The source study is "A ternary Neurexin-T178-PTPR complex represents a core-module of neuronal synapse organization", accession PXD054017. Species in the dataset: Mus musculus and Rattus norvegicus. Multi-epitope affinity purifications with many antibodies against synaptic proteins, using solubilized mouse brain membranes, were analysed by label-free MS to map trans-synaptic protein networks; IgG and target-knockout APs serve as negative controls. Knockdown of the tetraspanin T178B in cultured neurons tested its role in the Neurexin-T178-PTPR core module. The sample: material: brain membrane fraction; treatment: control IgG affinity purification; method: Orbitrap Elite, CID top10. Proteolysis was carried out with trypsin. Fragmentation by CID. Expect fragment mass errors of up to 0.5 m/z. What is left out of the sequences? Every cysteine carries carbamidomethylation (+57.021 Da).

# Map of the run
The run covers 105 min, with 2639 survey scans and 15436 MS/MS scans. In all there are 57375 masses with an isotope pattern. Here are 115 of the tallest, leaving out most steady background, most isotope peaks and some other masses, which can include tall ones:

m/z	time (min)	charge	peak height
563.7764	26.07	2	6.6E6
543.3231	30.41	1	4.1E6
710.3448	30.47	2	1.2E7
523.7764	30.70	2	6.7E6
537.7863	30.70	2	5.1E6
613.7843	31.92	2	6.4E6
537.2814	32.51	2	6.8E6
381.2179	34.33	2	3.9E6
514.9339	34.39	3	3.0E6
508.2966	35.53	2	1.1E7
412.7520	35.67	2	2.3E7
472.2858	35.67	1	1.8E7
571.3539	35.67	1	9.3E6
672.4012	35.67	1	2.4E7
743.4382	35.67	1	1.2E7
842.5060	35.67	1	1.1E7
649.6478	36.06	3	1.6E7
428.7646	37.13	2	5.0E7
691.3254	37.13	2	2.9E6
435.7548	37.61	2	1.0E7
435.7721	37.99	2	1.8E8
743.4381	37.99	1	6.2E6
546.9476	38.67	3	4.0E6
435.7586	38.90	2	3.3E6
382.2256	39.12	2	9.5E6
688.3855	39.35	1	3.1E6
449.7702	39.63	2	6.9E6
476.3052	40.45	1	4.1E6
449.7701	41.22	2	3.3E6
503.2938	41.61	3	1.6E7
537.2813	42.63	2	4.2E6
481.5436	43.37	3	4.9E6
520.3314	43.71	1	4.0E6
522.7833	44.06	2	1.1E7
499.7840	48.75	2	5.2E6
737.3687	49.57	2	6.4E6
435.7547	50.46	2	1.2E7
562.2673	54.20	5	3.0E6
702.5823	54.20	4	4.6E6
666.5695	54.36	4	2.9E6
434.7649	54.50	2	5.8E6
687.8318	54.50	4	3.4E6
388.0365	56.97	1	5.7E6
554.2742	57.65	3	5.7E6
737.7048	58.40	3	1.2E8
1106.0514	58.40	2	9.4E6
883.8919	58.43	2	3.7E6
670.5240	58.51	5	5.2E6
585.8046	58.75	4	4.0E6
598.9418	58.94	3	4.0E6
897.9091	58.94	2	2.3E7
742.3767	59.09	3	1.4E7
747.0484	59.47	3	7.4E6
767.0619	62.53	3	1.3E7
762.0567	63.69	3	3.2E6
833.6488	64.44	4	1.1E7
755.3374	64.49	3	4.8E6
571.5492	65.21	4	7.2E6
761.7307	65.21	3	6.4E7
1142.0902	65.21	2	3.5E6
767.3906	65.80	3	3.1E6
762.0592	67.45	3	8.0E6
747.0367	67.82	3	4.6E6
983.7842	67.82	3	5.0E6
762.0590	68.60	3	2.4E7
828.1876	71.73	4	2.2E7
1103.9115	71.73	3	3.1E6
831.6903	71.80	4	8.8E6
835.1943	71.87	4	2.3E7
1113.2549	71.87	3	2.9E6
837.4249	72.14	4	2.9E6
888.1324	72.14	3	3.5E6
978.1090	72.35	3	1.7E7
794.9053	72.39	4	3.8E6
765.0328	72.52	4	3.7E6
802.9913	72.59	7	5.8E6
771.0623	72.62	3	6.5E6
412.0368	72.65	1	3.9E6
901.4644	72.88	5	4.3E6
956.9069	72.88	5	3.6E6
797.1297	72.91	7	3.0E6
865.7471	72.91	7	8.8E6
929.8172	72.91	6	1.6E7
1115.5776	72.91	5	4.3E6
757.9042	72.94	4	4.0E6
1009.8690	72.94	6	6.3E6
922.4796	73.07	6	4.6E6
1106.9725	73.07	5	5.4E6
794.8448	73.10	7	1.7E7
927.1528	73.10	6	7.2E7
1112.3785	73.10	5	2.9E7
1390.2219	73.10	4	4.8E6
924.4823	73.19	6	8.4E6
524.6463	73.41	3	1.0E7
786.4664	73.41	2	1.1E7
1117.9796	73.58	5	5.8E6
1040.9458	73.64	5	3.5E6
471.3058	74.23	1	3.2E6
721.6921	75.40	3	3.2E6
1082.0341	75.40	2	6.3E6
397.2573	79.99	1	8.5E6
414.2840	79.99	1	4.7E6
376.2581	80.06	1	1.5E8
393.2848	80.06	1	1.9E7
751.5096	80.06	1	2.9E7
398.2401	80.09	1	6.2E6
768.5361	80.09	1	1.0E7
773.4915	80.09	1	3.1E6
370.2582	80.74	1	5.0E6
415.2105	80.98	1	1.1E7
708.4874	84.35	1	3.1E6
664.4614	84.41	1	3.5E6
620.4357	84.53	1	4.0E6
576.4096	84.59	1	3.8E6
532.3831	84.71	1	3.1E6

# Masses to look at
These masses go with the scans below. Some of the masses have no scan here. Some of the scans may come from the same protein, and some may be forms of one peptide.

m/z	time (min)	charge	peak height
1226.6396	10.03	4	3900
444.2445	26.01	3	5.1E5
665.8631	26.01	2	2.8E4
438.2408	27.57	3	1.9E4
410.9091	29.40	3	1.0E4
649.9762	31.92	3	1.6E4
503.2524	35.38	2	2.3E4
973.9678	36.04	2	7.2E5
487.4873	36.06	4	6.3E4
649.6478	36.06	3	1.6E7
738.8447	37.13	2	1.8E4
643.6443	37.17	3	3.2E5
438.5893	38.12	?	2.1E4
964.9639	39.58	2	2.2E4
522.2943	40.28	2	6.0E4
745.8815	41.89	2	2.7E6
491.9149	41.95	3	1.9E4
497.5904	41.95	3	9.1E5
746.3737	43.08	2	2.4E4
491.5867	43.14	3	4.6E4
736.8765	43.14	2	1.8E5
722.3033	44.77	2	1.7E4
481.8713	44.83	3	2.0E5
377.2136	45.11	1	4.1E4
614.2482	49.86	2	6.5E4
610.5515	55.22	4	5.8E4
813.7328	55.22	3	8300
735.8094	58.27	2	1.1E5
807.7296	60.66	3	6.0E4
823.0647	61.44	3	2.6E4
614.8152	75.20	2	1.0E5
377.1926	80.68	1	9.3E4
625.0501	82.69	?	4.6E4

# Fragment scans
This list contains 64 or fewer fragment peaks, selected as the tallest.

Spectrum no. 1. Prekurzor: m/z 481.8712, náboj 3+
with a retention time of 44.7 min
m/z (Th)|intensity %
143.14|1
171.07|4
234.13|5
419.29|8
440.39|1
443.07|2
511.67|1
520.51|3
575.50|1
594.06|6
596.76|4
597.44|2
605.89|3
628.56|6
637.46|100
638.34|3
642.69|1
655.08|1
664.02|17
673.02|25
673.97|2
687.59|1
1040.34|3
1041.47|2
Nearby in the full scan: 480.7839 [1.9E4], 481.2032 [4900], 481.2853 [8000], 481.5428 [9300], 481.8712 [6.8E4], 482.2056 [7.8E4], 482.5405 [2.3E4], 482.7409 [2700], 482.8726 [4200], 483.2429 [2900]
Proposed peptides:
- VASFCDHMFN(deam)SK 95%
From: Complement C1q subcomponent subunit C (C1qc, Q02105)
Fragment matches: 234.13 y_2 | 520.51 y_8++ | 594.06 y_9++ | 637.46 y_10++ | 673.02 y_11++ | 171.07 b_2 | 605.89 b_10++ | 419.29 y_10-H2O+++ | 664.02 y_11-H2O++ | 596.76 b_10-H2O++

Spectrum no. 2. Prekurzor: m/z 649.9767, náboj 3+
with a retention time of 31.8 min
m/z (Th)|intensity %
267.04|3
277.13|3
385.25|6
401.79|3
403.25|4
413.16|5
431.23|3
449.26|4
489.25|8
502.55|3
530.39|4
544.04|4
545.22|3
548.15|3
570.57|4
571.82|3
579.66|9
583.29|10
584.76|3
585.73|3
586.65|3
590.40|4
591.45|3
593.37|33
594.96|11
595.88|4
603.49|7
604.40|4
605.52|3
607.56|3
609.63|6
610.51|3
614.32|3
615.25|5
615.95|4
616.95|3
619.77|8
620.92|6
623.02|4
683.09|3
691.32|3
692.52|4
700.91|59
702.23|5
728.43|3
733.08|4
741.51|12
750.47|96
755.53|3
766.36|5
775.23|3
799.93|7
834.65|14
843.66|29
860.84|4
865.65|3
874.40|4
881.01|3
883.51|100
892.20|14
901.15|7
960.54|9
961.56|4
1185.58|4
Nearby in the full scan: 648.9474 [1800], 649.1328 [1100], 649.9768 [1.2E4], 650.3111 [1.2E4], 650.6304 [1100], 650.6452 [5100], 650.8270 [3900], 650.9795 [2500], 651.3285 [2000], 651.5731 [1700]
Proposed peptides:
- FN(deam)SVVTNPQGHYNPSTGK 95%
From: Complement C1q subcomponent subunit C (C1qc, Q02105)
Fragment matches: 489.25 y_5 | 603.49 y_6 | 766.36 y_7 | 960.54 y_9 | 1185.58 y_11 | 593.37 y_11++ | 700.91 y_13++ | 750.47 y_14++ | 799.93 y_15++ | 843.66 y_16++ | 901.15 y_17++ | 449.26 b_4 | 741.51 y_14-H2O++ | 834.65 y_16-H2O++ | 892.20 y_17-H2O++ | 530.39 b_5-H2O | 961.56 y_9 M+1

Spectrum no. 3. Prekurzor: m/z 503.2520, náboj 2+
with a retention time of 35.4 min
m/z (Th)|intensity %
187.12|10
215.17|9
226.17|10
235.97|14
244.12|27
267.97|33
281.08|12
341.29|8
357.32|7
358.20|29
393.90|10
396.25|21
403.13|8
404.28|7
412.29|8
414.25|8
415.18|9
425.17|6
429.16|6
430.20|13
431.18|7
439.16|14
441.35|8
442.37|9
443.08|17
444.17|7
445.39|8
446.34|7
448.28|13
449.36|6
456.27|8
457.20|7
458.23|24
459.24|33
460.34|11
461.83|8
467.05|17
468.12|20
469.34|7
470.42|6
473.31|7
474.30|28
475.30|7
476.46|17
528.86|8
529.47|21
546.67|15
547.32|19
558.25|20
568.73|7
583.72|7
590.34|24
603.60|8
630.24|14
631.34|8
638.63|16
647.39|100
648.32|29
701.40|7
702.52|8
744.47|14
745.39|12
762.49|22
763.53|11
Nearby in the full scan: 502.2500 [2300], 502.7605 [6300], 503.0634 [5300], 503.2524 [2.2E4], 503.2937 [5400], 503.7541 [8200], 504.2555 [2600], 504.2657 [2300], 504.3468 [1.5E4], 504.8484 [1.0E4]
Proposed peptides:
- FNSVVTNPQ 99%
From: Complement C1q subcomponent subunit C (C1qc, Q02105)
Fragment matches: 358.20 y_3 | 459.24 y_4 | 558.25 y_5 | 448.28 b_4 | 547.32 b_5 | 762.49 b_7 | 226.17 y_2-H2O | 430.20 b_4-H2O | 244.12 y_2 or b_2-H2O | 744.47 y_7 or b_7-H2O | 460.34 y_4 M+1 | 763.53 b_7 M+1

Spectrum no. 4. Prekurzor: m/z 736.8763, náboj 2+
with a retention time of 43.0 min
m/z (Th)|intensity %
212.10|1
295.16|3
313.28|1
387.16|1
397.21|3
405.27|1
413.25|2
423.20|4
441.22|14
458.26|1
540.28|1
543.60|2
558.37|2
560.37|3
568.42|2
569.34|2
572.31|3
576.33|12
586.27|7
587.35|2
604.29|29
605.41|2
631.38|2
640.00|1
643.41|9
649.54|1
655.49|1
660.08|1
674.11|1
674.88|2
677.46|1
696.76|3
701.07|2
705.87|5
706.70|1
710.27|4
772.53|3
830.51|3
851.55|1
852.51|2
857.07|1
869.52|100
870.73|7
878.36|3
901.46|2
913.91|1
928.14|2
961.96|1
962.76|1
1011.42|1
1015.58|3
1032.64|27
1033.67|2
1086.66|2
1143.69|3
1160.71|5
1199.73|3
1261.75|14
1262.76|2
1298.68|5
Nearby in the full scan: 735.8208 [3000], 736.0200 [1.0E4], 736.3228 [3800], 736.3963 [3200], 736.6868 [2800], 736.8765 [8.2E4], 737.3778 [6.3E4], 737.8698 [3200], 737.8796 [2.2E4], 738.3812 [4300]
Proposed peptides:
- QT(-h2o)TQYPEANALVR 80%
From: Complement C1q subcomponent subunit C (C1qc, Q02105), if the peptide is right
Fragment matches: 643.41 y_6 | 772.53 y_7 | 869.52 y_8 | 1032.64 y_9 | 1160.71 y_10 | 1261.75 y_11 | 441.22 b_4 | 604.29 b_5 | 830.51 b_7 | 901.46 b_8 | 1086.66 b_10 | 1199.73 b_11 | 1298.68 b_12 | 1143.69 y_10-NH3 | 295.16 b_3-H2O | 423.20 b_4-H2O | 586.27 b_5-H2O | 576.33 a_5 | 605.41 b_5 M+1 | 1033.67 y_9 M+1 | 1262.76 y_11 M+1

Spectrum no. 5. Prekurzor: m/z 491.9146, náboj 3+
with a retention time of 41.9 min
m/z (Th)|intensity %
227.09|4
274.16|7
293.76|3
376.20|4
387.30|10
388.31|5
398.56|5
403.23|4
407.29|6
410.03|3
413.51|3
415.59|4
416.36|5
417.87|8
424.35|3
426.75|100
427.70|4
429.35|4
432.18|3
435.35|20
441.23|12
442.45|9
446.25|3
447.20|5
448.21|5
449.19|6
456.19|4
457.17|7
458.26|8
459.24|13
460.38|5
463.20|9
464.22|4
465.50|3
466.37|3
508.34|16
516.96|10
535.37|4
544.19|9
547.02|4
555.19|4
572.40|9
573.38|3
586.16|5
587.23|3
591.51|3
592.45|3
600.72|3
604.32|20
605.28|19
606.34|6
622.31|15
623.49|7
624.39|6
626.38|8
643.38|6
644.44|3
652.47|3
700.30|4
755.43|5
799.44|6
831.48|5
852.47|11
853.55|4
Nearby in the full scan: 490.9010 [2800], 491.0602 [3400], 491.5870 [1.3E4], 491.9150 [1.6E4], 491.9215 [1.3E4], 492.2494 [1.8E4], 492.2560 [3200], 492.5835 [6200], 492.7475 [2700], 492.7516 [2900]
Proposed peptides:
- (pyro)-QTTQYPEANALVR 99%
From: Complement C1q subcomponent subunit C (C1qc, Q02105)
Fragment matches: 274.16 y_2 | 387.30 y_3 | 458.26 y_4 | 572.40 y_5 | 643.38 y_6 | 435.35 y_8++ | 516.96 y_9++ | 544.19 b_10++ | 441.23 y_4-NH3 | 626.38 y_6-NH3 | 852.47 y_8-NH3 | 622.31 y_11-H2O++ | 573.38 y_5 M+1 | 644.44 y_6 M+1 | 853.55 y_8-NH3 M+1

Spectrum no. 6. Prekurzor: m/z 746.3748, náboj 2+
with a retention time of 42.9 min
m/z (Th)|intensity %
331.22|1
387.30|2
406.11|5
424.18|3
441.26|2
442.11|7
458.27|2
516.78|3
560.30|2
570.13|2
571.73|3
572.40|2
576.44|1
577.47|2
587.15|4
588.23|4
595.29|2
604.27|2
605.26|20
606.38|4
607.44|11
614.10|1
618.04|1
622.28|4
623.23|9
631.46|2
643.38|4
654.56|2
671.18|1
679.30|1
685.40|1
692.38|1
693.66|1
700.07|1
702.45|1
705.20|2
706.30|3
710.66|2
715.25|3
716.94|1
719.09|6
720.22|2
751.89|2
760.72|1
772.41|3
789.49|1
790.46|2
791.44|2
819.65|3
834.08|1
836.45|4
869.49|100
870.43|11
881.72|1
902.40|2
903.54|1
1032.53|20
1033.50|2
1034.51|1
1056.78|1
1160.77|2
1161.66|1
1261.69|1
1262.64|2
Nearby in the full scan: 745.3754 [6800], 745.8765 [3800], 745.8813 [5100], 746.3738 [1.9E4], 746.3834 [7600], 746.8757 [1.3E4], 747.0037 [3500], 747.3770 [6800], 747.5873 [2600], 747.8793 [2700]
Relative to scan 5, the neutral mass is about 18.01 Da heavier. Recurring here: that scan's y_4, y_5, y_6 and y_9++.
Proposed peptides:
- QTTQ(deam)YPEANALVR 50%
- Q(deam)TTQYPEANALVR 45%
The doubt is over which residue is modified.
From: Complement C1q subcomponent subunit C (C1qc, Q02105)
Fragment matches (first sequence): 458.27 y_4 | 572.40 y_5 | 643.38 y_6 | 772.41 y_7 | 869.49 y_8 | 1032.53 y_9 | 516.78 y_9++ | 623.23 b_5 | 442.11 b_4-H2O | 605.26 b_5-H2O | 606.38 b_5-H2O M+1 | 870.43 y_8 M+1 | 1033.50 y_9 M+1

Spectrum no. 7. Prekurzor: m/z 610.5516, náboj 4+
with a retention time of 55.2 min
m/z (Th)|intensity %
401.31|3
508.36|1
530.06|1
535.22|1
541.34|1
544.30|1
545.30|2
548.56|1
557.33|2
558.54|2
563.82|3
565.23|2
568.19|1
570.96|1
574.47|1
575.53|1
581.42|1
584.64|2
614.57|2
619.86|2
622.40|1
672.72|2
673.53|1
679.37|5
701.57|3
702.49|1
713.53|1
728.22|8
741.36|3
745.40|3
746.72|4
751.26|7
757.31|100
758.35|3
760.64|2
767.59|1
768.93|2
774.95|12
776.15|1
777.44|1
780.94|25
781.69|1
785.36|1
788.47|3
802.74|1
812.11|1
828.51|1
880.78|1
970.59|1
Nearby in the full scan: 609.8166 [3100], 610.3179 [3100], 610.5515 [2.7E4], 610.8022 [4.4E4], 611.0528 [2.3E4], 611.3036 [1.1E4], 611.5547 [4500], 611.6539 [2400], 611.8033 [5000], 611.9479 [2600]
Proposed peptides:
- VASFCDHMFNSKQVSSGGVLLR 99%
From: Complement C1q subcomponent subunit C (C1qc, Q02105)
Fragment matches: 401.31 y_3 | 557.33 y_5 | 701.57 y_7 | 788.47 y_8 | 746.72 y_14++ | 728.22 y_19+++ | 757.31 y_20+++ | 780.94 y_21+++ | 774.95 y_21-H2O+++ | 702.49 y_7 M+1

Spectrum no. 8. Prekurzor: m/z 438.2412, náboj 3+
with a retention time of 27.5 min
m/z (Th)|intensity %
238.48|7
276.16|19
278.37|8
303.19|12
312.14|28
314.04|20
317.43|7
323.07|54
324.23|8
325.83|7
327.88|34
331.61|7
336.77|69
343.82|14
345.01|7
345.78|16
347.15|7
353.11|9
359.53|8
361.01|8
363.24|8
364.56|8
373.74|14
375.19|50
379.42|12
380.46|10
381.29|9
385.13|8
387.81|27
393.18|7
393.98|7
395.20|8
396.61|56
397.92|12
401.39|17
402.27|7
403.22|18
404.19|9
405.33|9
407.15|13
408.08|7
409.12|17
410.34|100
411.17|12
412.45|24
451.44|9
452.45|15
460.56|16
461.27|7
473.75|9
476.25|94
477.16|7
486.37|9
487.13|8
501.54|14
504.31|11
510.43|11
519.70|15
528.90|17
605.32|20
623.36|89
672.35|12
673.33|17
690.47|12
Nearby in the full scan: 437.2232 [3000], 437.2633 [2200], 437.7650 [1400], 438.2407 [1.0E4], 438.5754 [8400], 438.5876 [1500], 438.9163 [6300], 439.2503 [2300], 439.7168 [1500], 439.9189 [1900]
Proposed peptides:
- QKHQS(-h2o)VFTVTR 75%
From: Complement C1q subcomponent subunit C (C1qc, Q02105), if the peptide is right
Fragment matches: 276.16 y_2 | 375.19 y_3 | 476.25 y_4 | 623.36 y_5 | 312.14 y_5++ | 396.61 y_7++ | 528.90 y_9++ | 690.47 b_6 | 345.78 b_6++ | 336.77 b_6-H2O++ | 410.34 b_7-H2O++ | 477.16 y_4 M+1

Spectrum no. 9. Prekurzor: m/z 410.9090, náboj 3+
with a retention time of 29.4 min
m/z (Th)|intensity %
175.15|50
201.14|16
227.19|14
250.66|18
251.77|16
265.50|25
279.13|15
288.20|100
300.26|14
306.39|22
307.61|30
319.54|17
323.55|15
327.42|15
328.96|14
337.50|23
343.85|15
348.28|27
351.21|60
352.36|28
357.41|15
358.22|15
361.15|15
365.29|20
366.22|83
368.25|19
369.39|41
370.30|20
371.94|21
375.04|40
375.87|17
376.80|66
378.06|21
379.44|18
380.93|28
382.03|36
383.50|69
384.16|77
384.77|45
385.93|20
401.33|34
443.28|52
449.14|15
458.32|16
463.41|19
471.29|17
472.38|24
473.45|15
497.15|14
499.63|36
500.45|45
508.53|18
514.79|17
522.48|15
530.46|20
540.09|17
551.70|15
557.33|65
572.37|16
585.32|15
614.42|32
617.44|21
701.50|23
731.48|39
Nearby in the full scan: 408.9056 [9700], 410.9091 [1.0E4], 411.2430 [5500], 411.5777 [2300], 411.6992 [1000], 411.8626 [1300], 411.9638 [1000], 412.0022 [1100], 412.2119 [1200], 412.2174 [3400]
Relative to scan 7, the neutral mass is about 1208.47 Da lighter. Recurring here: that scan's y_3, y_5 and y_7.
Proposed peptides:
- SKQVSSGGVLLR 99%
From: Complement C1q subcomponent subunit C (C1qc, Q02105)
Fragment matches: 175.15 y_1 | 288.20 y_2 | 401.33 y_3 | 500.45 y_4 | 557.33 y_5 | 614.42 y_6 | 307.61 y_6++ | 701.50 y_7 | 351.21 y_7++ | 508.53 y_10++ | 572.37 y_11++ | 382.03 y_11+++ | 443.28 b_4 | 617.44 b_6 | 731.48 b_8 | 366.22 b_8++ | 472.38 b_10++

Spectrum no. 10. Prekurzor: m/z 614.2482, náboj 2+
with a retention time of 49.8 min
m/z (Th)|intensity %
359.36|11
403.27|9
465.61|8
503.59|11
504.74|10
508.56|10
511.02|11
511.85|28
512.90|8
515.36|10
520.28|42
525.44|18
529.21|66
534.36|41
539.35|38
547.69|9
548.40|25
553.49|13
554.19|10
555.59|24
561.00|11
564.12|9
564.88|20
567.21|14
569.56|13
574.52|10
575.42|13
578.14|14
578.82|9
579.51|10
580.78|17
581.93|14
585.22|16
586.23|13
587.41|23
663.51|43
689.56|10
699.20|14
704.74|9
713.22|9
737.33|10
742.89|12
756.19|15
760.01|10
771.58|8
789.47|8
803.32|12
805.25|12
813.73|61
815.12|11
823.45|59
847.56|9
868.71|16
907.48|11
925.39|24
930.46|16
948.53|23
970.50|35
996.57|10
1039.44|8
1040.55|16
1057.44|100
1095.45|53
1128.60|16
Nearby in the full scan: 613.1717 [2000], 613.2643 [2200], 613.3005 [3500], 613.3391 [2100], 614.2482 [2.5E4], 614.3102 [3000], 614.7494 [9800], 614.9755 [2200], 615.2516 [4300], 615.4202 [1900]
Proposed peptides:
- VASFCDHMFN 99%
From: Complement C1q subcomponent subunit C (C1qc, Q02105)
Fragment matches: 548.40 y_4 | 663.51 y_5 | 823.45 y_6 | 970.50 y_7 | 1057.44 y_8 | 529.21 y_8++ | 1128.60 y_9 | 564.88 y_9++ | 948.53 b_8 | 1095.45 b_9 | 1040.55 y_8-NH3 | 930.46 b_8-H2O | 789.47 a_7

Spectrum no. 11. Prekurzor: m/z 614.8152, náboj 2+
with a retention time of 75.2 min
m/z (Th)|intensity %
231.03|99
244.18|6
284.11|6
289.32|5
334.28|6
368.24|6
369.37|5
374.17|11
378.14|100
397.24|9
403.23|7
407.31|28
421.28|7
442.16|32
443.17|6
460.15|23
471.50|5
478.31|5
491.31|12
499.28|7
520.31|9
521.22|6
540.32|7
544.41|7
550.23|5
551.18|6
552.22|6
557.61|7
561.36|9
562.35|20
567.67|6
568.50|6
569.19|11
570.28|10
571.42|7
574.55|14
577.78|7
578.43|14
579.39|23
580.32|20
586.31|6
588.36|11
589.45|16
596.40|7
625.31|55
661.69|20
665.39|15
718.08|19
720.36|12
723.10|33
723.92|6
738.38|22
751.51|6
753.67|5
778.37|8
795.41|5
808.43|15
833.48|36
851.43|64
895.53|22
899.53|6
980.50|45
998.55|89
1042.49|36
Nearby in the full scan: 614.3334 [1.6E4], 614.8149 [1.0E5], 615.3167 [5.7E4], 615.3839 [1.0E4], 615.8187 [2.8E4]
Proposed peptides:
- SVFSGFLLFPD 99%
From: Complement C1q subcomponent subunit C (C1qc, Q02105)
Fragment matches: 231.03 y_2 | 378.14 y_3 | 491.31 y_4 | 751.51 y_6 | 808.43 y_7 | 895.53 y_8 | 1042.49 y_9 | 334.28 b_3 | 421.28 b_4 | 478.31 b_5 | 625.31 b_6 | 738.38 b_7 | 851.43 b_8 | 998.55 b_9 | 586.31 y_5-H2O | 403.23 b_4-H2O | 460.15 b_5-H2O | 720.36 b_7-H2O | 833.48 b_8-H2O | 980.50 b_9-H2O

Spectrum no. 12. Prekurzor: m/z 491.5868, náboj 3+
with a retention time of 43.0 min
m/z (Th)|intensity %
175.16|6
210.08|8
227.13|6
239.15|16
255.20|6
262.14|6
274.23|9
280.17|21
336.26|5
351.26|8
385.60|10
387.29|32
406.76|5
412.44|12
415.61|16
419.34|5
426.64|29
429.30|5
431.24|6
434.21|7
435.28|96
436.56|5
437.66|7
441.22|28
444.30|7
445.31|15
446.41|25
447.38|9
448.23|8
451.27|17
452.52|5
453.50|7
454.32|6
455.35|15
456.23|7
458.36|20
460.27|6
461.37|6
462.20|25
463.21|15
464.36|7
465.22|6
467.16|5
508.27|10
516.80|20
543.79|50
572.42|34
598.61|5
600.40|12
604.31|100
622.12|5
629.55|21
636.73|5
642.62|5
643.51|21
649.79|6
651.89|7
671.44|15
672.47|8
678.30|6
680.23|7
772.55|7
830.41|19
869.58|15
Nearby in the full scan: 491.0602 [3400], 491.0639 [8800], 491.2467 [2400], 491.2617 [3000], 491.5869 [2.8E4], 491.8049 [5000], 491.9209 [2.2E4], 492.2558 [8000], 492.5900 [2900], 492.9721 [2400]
Against scan 5, this peptide measures about 0.98 Da lighter. The peaks in common include scan 5's b_10++, y_2, y_3, y_4, y_5, y_6, y_8++ and y_9++.
Proposed peptides:
- QTT(-h2o)QYPEANALVR 60%
- QT(-h2o)TQYPEANALVR 25%
The doubt is over which residue is modified.
From: Complement C1q subcomponent subunit C (C1qc, Q02105)
Fragment matches (first sequence): 175.16 y_1 | 274.23 y_2 | 387.29 y_3 | 458.36 y_4 | 572.42 y_5 | 643.51 y_6 | 772.55 y_7 | 869.58 y_8 | 435.28 y_8++ | 516.80 y_9++ | 441.22 b_4 | 604.31 b_5 | 351.26 b_6++ | 830.41 b_7 | 415.61 b_7++ | 451.27 b_8++ | 543.79 b_10++ | 600.40 b_11++ | 406.76 b_7-H2O++

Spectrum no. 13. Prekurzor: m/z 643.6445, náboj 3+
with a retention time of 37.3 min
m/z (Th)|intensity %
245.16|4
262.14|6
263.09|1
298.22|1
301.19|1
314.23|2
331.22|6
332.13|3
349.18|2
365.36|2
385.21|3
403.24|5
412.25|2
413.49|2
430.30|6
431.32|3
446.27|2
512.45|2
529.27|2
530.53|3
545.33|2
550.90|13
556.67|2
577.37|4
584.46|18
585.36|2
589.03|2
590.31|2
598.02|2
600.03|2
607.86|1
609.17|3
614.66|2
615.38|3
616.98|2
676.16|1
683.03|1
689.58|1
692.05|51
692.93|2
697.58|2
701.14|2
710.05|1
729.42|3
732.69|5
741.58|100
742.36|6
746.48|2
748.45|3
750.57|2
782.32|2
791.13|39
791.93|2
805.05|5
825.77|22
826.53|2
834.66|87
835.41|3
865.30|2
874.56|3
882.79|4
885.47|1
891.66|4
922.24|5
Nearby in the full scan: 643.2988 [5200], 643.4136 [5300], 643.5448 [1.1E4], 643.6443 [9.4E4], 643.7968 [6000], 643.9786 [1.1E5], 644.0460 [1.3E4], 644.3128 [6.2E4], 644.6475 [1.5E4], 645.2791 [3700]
Proposed peptides:
- FNSVVTNPQGHYNPST(-h2o)GK 45%
- FNSVVTNPQGHYNPS(-h2o)TGK 40%
The doubt is over which residue is modified.
From: Complement C1q subcomponent subunit C (C1qc, Q02105)
Fragment matches (first sequence): 748.45 y_7 | 584.46 y_11++ | 692.05 y_13++ | 741.58 y_14++ | 791.13 y_15++ | 834.66 y_16++ | 262.14 b_2 | 349.18 b_3 | 550.90 y_16-H2O+++ | 331.22 b_3-H2O | 529.27 b_5-H2O | 825.77 y_16-H2O++ or y_16-NH3++

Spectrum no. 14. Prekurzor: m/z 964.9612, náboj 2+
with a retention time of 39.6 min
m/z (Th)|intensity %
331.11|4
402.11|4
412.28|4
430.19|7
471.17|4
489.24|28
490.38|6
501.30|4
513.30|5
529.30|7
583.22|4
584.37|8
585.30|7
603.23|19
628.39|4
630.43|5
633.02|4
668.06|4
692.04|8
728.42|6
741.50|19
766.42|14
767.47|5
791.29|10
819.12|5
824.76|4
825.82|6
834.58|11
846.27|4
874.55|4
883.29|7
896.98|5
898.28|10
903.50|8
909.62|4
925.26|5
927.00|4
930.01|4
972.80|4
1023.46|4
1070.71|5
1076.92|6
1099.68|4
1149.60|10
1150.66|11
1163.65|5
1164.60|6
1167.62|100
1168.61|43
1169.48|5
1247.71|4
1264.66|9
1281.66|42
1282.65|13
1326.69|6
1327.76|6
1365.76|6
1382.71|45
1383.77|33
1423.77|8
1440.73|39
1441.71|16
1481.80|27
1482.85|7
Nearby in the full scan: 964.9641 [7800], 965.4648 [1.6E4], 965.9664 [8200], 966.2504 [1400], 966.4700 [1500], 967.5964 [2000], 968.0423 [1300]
Proposed peptides: no confident match

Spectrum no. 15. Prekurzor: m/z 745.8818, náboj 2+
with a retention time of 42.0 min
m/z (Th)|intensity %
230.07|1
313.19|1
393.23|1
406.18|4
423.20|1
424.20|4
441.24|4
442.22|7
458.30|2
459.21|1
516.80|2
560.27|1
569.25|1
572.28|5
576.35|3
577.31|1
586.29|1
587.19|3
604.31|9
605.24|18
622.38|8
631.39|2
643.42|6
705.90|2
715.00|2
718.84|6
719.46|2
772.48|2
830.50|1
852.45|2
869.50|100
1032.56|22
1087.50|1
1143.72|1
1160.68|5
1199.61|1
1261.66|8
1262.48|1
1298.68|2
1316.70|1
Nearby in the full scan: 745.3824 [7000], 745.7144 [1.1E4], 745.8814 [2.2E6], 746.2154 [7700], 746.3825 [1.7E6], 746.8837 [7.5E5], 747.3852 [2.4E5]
Compared with scan 5, the neutral mass is about 17.03 Da heavier. The peaks in common include that scan's y_4, y_5 and y_6.
Proposed peptides:
- QTTQYPEANALVR 99%
From: Complement C1q subcomponent subunit C (C1qc, Q02105)
Fragment matches: 458.30 y_4 | 572.28 y_5 | 643.42 y_6 | 869.50 y_8 | 1032.56 y_9 | 1160.68 y_10 | 1261.66 y_11 | 622.38 b_5 | 1316.70 b_12 | 313.19 b_3-H2O | 441.24 b_4-H2O | 442.22 b_4-NH3 | 604.31 b_5-H2O | 605.24 b_5-NH3 | 1199.61 b_11-H2O | 1298.68 b_12-H2O | 1262.48 y_11 M+1

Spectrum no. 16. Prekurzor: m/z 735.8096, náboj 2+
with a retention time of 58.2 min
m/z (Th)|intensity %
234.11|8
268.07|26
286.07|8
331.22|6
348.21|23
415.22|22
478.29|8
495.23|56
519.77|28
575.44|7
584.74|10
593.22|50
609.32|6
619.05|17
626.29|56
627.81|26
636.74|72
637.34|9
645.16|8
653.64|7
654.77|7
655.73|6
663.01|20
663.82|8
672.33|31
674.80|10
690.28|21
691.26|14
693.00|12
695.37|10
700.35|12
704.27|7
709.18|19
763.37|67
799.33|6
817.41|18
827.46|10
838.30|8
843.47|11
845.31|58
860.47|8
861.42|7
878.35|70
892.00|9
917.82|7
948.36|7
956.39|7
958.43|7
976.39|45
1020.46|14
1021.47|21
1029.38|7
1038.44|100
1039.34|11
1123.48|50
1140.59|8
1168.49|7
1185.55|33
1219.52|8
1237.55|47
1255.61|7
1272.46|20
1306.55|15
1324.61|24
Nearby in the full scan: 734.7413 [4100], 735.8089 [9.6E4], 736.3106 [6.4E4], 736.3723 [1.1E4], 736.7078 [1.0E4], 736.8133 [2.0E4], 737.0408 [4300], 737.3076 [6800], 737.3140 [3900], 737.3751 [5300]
Proposed peptides:
- (fo)-VASFCDHMFNSK 90%
From: Complement C1q subcomponent subunit C (C1qc, Q02105)
Fragment matches: 234.11 y_2 | 348.21 y_3 | 495.23 y_4 | 626.29 y_5 | 763.37 y_6 | 878.35 y_7 | 1038.44 y_8 | 519.77 y_8++ | 1185.55 y_9 | 1272.46 y_10 | 636.74 y_10++ | 672.33 y_11++ | 286.07 b_3 | 593.22 b_5 | 845.31 b_7 | 976.39 b_8 | 1123.48 b_9 | 1237.55 b_10 | 1324.61 b_11 | 663.01 b_11++ | 331.22 y_3-NH3 | 478.29 y_4-NH3 | 609.32 y_5-NH3 | 860.47 y_7-H2O | 1020.46 y_8-H2O | 1021.47 y_8-NH3 | 1168.49 y_9-NH3 | 1255.61 y_10-NH3 | 627.81 y_10-H2O++ | 268.07 b_3-H2O | 415.22 b_4-H2O | 690.28 b_6-H2O | 958.43 b_8-H2O | 1219.52 b_10-H2O | 1306.55 b_11-H2O | 948.36 a_8 | 1039.34 y_8 M+1

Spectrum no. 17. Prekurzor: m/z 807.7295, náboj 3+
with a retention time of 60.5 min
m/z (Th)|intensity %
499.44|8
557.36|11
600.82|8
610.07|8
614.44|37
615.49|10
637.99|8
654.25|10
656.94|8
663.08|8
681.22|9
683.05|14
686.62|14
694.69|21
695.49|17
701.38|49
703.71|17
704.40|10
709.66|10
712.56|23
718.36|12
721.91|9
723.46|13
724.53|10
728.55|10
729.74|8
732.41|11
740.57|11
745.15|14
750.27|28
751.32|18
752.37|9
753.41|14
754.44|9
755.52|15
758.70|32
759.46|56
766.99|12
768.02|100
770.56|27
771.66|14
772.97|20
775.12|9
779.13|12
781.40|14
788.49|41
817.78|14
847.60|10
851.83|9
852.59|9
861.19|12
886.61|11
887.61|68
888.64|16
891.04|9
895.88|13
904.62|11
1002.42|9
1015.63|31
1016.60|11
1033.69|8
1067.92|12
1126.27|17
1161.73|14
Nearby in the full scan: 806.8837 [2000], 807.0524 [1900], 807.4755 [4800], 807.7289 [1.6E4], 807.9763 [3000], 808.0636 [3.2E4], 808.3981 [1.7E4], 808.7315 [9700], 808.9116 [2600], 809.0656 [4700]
Proposed peptides:
- VASFCD(-h2o)HMFNSKQVSSGGVLLR 15%
- VAS(-h2o)FCDHMFNSKQVSSGGVLLR 15%
The doubt is over which residue is modified.
From: Complement C1q subcomponent subunit C (C1qc, Q02105), if the peptide is right
Fragment matches (first sequence): 557.36 y_5 | 614.44 y_6 | 701.38 y_7 | 788.49 y_8 | 887.61 y_9 | 1015.63 y_10 | 1126.27 y_20++ | 1161.73 y_21++ | 768.02 b_13++ | 861.19 b_15++ | 904.62 b_16++ | 615.49 y_6 M+1 | 888.64 y_9 M+1 | 1016.60 y_10 M+1

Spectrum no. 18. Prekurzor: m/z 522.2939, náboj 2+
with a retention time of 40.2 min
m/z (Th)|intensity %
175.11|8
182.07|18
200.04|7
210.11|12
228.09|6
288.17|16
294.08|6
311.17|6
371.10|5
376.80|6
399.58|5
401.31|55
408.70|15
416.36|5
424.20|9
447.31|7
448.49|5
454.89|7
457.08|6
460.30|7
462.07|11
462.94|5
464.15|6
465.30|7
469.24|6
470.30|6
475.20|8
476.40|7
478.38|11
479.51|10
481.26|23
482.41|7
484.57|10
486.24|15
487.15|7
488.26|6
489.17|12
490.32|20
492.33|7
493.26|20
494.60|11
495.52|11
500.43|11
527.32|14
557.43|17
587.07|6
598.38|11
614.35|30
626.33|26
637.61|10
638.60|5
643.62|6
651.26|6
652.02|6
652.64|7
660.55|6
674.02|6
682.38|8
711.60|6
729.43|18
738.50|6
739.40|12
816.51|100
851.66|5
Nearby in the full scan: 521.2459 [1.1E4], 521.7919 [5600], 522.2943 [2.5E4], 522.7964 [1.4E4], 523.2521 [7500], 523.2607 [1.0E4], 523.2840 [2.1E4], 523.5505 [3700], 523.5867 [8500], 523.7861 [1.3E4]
Relative to scan 9, the neutral mass is about 187.13 Da lighter. Shared peaks include scan 9's y_1, y_2, y_3, y_4, y_5 and y_6.
Proposed peptides:
- QVSS(fo)GGVLLR 85%
From: Complement C1q subcomponent subunit C (C1qc, Q02105)
Fragment matches: 175.11 y_1 | 288.17 y_2 | 401.31 y_3 | 500.43 y_4 | 557.43 y_5 | 614.35 y_6 | 729.43 y_7 | 816.51 y_8 | 408.70 y_8++ | 228.09 b_2 | 210.11 b_2-H2O | 469.24 b_5-H2O | 527.32 b_6-NH3 | 626.33 b_7-NH3 | 739.40 b_8-NH3

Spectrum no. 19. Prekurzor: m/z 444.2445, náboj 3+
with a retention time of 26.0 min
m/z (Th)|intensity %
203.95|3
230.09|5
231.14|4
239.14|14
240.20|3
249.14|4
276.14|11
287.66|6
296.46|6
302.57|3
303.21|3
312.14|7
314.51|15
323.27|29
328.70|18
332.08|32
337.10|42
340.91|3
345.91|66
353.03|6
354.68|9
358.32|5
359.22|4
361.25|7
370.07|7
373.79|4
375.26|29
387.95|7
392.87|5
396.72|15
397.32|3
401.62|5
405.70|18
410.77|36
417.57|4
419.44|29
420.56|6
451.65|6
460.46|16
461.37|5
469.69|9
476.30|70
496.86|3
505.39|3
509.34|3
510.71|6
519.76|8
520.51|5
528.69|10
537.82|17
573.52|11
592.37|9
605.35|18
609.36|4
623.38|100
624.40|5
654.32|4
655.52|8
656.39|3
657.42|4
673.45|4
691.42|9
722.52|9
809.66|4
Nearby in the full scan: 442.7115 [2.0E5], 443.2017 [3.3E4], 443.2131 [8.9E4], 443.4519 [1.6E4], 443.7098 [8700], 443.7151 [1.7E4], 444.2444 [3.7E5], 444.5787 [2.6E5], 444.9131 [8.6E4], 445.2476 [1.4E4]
Proposed peptides:
- QKHQSVFTVTR 99%
From: Complement C1q subcomponent subunit C (C1qc, Q02105)
Fragment matches: 276.14 y_2 | 375.26 y_3 | 476.30 y_4 | 623.38 y_5 | 722.52 y_6 | 405.70 y_7++ | 537.82 y_9++ | 609.36 b_5 | 354.68 b_6++ | 605.35 y_5-H2O | 460.46 y_8-H2O++ | 239.14 b_2-H2O | 691.42 b_6-NH3 | 345.91 b_6-H2O++ | 419.44 b_7-H2O++ | 469.69 y_8++ or b_8-H2O++ | 528.69 b_9++ or y_9-H2O++ | 624.40 y_5 M+1

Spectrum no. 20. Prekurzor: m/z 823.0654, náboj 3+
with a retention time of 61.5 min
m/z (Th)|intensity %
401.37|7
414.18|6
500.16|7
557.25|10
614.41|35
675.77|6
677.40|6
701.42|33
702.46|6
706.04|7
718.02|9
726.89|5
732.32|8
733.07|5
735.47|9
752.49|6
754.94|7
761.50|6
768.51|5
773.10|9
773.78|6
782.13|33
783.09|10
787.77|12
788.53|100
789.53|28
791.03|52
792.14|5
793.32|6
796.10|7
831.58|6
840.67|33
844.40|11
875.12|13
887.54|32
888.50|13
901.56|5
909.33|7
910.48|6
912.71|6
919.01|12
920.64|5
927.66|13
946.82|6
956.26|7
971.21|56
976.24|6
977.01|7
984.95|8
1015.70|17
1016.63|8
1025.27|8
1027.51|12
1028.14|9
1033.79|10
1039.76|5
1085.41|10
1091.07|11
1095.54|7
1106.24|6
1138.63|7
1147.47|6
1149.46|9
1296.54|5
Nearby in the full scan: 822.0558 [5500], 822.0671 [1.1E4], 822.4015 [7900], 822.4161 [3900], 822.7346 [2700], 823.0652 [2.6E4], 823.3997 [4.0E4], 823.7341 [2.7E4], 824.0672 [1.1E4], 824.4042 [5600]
Against scan 7, this peptide measures about 28.00 Da heavier. Recurring here: scan 7's y_3, y_5, y_7 and y_8.
Proposed peptides:
- VASFCDHMFNSK(fo)QVSSGGVLLR 75%
- (fo)-VASFCDHMFNSKQVSSGGVLLR 5%
The doubt is over which residue is modified.
From: Complement C1q subcomponent subunit C (C1qc, Q02105)
Fragment matches (first sequence): 401.37 y_3 | 557.25 y_5 | 614.41 y_6 | 701.42 y_7 | 788.53 y_8 | 887.54 y_9 | 1015.70 y_10 | 1149.46 y_20++ | 1095.54 b_9 | 1296.54 b_11 | 726.89 b_12++ | 791.03 b_13++ | 840.67 b_14++ | 927.66 b_16++ | 1033.79 b_19++ | 718.02 b_12-H2O++ | 782.13 b_13-H2O++ | 875.12 b_15-H2O++ | 702.46 y_7 M+1 | 789.53 y_8 M+1 | 888.50 y_9 M+1 | 1016.63 y_10 M+1

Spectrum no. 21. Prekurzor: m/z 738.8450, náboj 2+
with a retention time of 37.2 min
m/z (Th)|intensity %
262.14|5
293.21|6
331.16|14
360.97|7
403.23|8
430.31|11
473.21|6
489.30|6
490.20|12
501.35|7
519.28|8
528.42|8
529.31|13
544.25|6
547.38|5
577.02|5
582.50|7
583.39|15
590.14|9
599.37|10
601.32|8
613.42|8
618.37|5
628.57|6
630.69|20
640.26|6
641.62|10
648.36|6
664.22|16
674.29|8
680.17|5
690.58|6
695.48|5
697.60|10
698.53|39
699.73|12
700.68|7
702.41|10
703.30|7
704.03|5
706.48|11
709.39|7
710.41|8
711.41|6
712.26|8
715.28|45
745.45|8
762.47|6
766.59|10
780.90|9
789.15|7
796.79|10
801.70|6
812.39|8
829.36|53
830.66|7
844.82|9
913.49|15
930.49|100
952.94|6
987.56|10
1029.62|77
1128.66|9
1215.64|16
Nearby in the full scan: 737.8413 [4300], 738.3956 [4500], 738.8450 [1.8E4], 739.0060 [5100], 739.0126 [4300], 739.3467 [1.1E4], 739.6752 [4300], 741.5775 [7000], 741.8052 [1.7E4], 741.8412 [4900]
Compared with scan 3, the neutral mass is about 471.19 Da heavier. Recurring here: that scan's b_5 and b_7. Moved by the same mass: scan 3's y_3 to 829.36 (y_7 here), y_4 to 930.49 (y_8 here), y_5 to 1029.62 (y_9 here).
Proposed peptides:
- FNSVVTNPQGHYN 99%
From: Complement C1q subcomponent subunit C (C1qc, Q02105)
Fragment matches: 490.20 y_4 | 618.37 y_5 | 715.28 y_6 | 829.36 y_7 | 930.49 y_8 | 1029.62 y_9 | 1128.66 y_10 | 1215.64 y_11 | 262.14 b_2 | 547.38 b_5 | 648.36 b_6 | 762.47 b_7 | 987.56 b_9 | 473.21 y_4-NH3 | 601.32 y_5-NH3 | 812.39 y_7-NH3 | 913.49 y_8-NH3 | 331.16 b_3-H2O | 430.31 b_4-H2O | 529.31 b_5-H2O | 745.45 b_7-NH3 | 519.28 a_5

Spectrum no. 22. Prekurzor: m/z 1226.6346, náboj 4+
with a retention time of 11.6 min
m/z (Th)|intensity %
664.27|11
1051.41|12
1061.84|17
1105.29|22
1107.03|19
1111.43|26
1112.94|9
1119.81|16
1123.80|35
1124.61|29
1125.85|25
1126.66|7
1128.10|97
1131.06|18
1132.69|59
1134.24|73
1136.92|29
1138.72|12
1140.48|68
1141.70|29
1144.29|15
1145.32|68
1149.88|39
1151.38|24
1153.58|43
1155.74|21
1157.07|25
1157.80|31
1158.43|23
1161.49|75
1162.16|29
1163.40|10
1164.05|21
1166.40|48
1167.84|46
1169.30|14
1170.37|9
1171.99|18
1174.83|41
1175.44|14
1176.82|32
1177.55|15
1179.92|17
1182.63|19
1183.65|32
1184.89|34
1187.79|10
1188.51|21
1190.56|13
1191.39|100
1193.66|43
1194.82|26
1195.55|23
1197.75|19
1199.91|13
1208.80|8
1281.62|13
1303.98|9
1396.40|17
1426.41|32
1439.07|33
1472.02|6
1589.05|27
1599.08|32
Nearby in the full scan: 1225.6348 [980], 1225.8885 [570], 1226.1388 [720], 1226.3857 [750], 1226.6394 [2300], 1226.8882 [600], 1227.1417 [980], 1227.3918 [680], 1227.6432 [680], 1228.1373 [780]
Proposed peptides: none found

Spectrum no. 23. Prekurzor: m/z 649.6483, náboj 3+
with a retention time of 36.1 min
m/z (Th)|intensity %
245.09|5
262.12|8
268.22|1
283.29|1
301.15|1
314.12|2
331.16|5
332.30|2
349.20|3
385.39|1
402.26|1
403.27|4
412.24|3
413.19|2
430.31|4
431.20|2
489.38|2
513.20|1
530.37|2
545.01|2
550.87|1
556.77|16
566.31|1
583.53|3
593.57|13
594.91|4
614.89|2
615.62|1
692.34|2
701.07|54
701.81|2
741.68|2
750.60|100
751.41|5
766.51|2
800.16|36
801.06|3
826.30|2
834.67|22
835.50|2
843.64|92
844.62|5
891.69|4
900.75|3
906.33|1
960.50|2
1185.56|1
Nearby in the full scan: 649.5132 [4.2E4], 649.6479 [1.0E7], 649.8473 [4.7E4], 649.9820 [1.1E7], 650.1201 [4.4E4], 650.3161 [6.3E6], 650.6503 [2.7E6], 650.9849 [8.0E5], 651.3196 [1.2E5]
Against scan 2, the neutral mass is about 0.99 Da lighter. Shared peaks include scan 2's y_5, y_9, y_11, y_11++, y_13++, y_14++, y_15++ and y_16++.
Proposed peptides:
- FNSVVTNPQGHYNPSTGK 99%
From: Complement C1q subcomponent subunit C (C1qc, Q02105)
Fragment matches: 489.38 y_5 | 960.50 y_9 | 1185.56 y_11 | 593.57 y_11++ | 701.07 y_13++ | 750.60 y_14++ | 800.16 y_15++ | 843.64 y_16++ | 262.12 b_2 | 349.20 b_3 | 834.67 y_16-H2O++ | 556.77 y_16-H2O+++ | 331.16 b_3-H2O | 530.37 b_5-NH3

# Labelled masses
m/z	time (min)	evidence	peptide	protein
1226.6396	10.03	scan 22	unknown	-
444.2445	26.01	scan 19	QKHQSVFTVTR	C1qc
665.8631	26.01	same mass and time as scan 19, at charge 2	QKHQSVFTVTR	C1qc
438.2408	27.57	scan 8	QKHQS(-h2o)VFTVTR (uncertain)	C1qc, if the peptide is right
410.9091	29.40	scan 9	SKQVSSGGVLLR	C1qc
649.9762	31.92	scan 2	FN(deam)SVVTNPQGHYNPSTGK	C1qc
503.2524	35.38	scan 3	FNSVVTNPQ	C1qc
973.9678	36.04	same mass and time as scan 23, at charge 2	FNSVVTNPQGHYNPSTGK	C1qc
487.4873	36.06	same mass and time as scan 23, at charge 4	FNSVVTNPQGHYNPSTGK	C1qc
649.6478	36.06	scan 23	FNSVVTNPQGHYNPSTGK	C1qc
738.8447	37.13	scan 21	FNSVVTNPQGHYN	C1qc
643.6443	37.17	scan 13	FNSVVTNPQGHYNPST(-h2o)GK (site uncertain)	C1qc
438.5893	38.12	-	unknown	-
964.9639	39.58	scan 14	unknown	-
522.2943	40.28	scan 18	QVSS(fo)GGVLLR	C1qc
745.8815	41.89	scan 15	QTTQYPEANALVR	C1qc
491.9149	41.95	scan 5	(pyro)-QTTQYPEANALVR	C1qc
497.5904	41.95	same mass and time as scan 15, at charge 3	QTTQYPEANALVR	C1qc
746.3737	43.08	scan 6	QTTQ(deam)YPEANALVR (site uncertain)	C1qc
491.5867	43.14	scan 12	QTT(-h2o)QYPEANALVR (site uncertain)	C1qc
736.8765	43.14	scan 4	QT(-h2o)TQYPEANALVR (uncertain)	C1qc, if the peptide is right
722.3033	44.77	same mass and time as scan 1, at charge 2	VASFCDHMFN(deam)SK	C1qc
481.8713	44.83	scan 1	VASFCDHMFN(deam)SK	C1qc
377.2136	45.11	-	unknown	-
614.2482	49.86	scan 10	VASFCDHMFN	C1qc
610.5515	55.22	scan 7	VASFCDHMFNSKQVSSGGVLLR	C1qc
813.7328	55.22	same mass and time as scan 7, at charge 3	VASFCDHMFNSKQVSSGGVLLR	C1qc
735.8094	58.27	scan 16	(fo)-VASFCDHMFNSK	C1qc
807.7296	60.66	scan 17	VASFCD(-h2o)HMFNSKQVSSGGVLLR (only a guess)	C1qc, if the peptide is right
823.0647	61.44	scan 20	VASFCDHMFNSK(fo)QVSSGGVLLR (site uncertain)	C1qc
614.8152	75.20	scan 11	SVFSGFLLFPD	C1qc
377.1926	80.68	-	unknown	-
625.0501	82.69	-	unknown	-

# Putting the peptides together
- Scans 1, 2, 3, 5, 6, 7, 9, 10, 11, 12, 13, 15, 16, 18, 19, 20, 21 and 23: 11 peptides of Complement C1q subcomponent subunit C (C1qc, Q02105). These scans cover residues 117-158, 190-211 and 236-246 of its 246 residues. Scans 4, 8 and 17 may belong here too.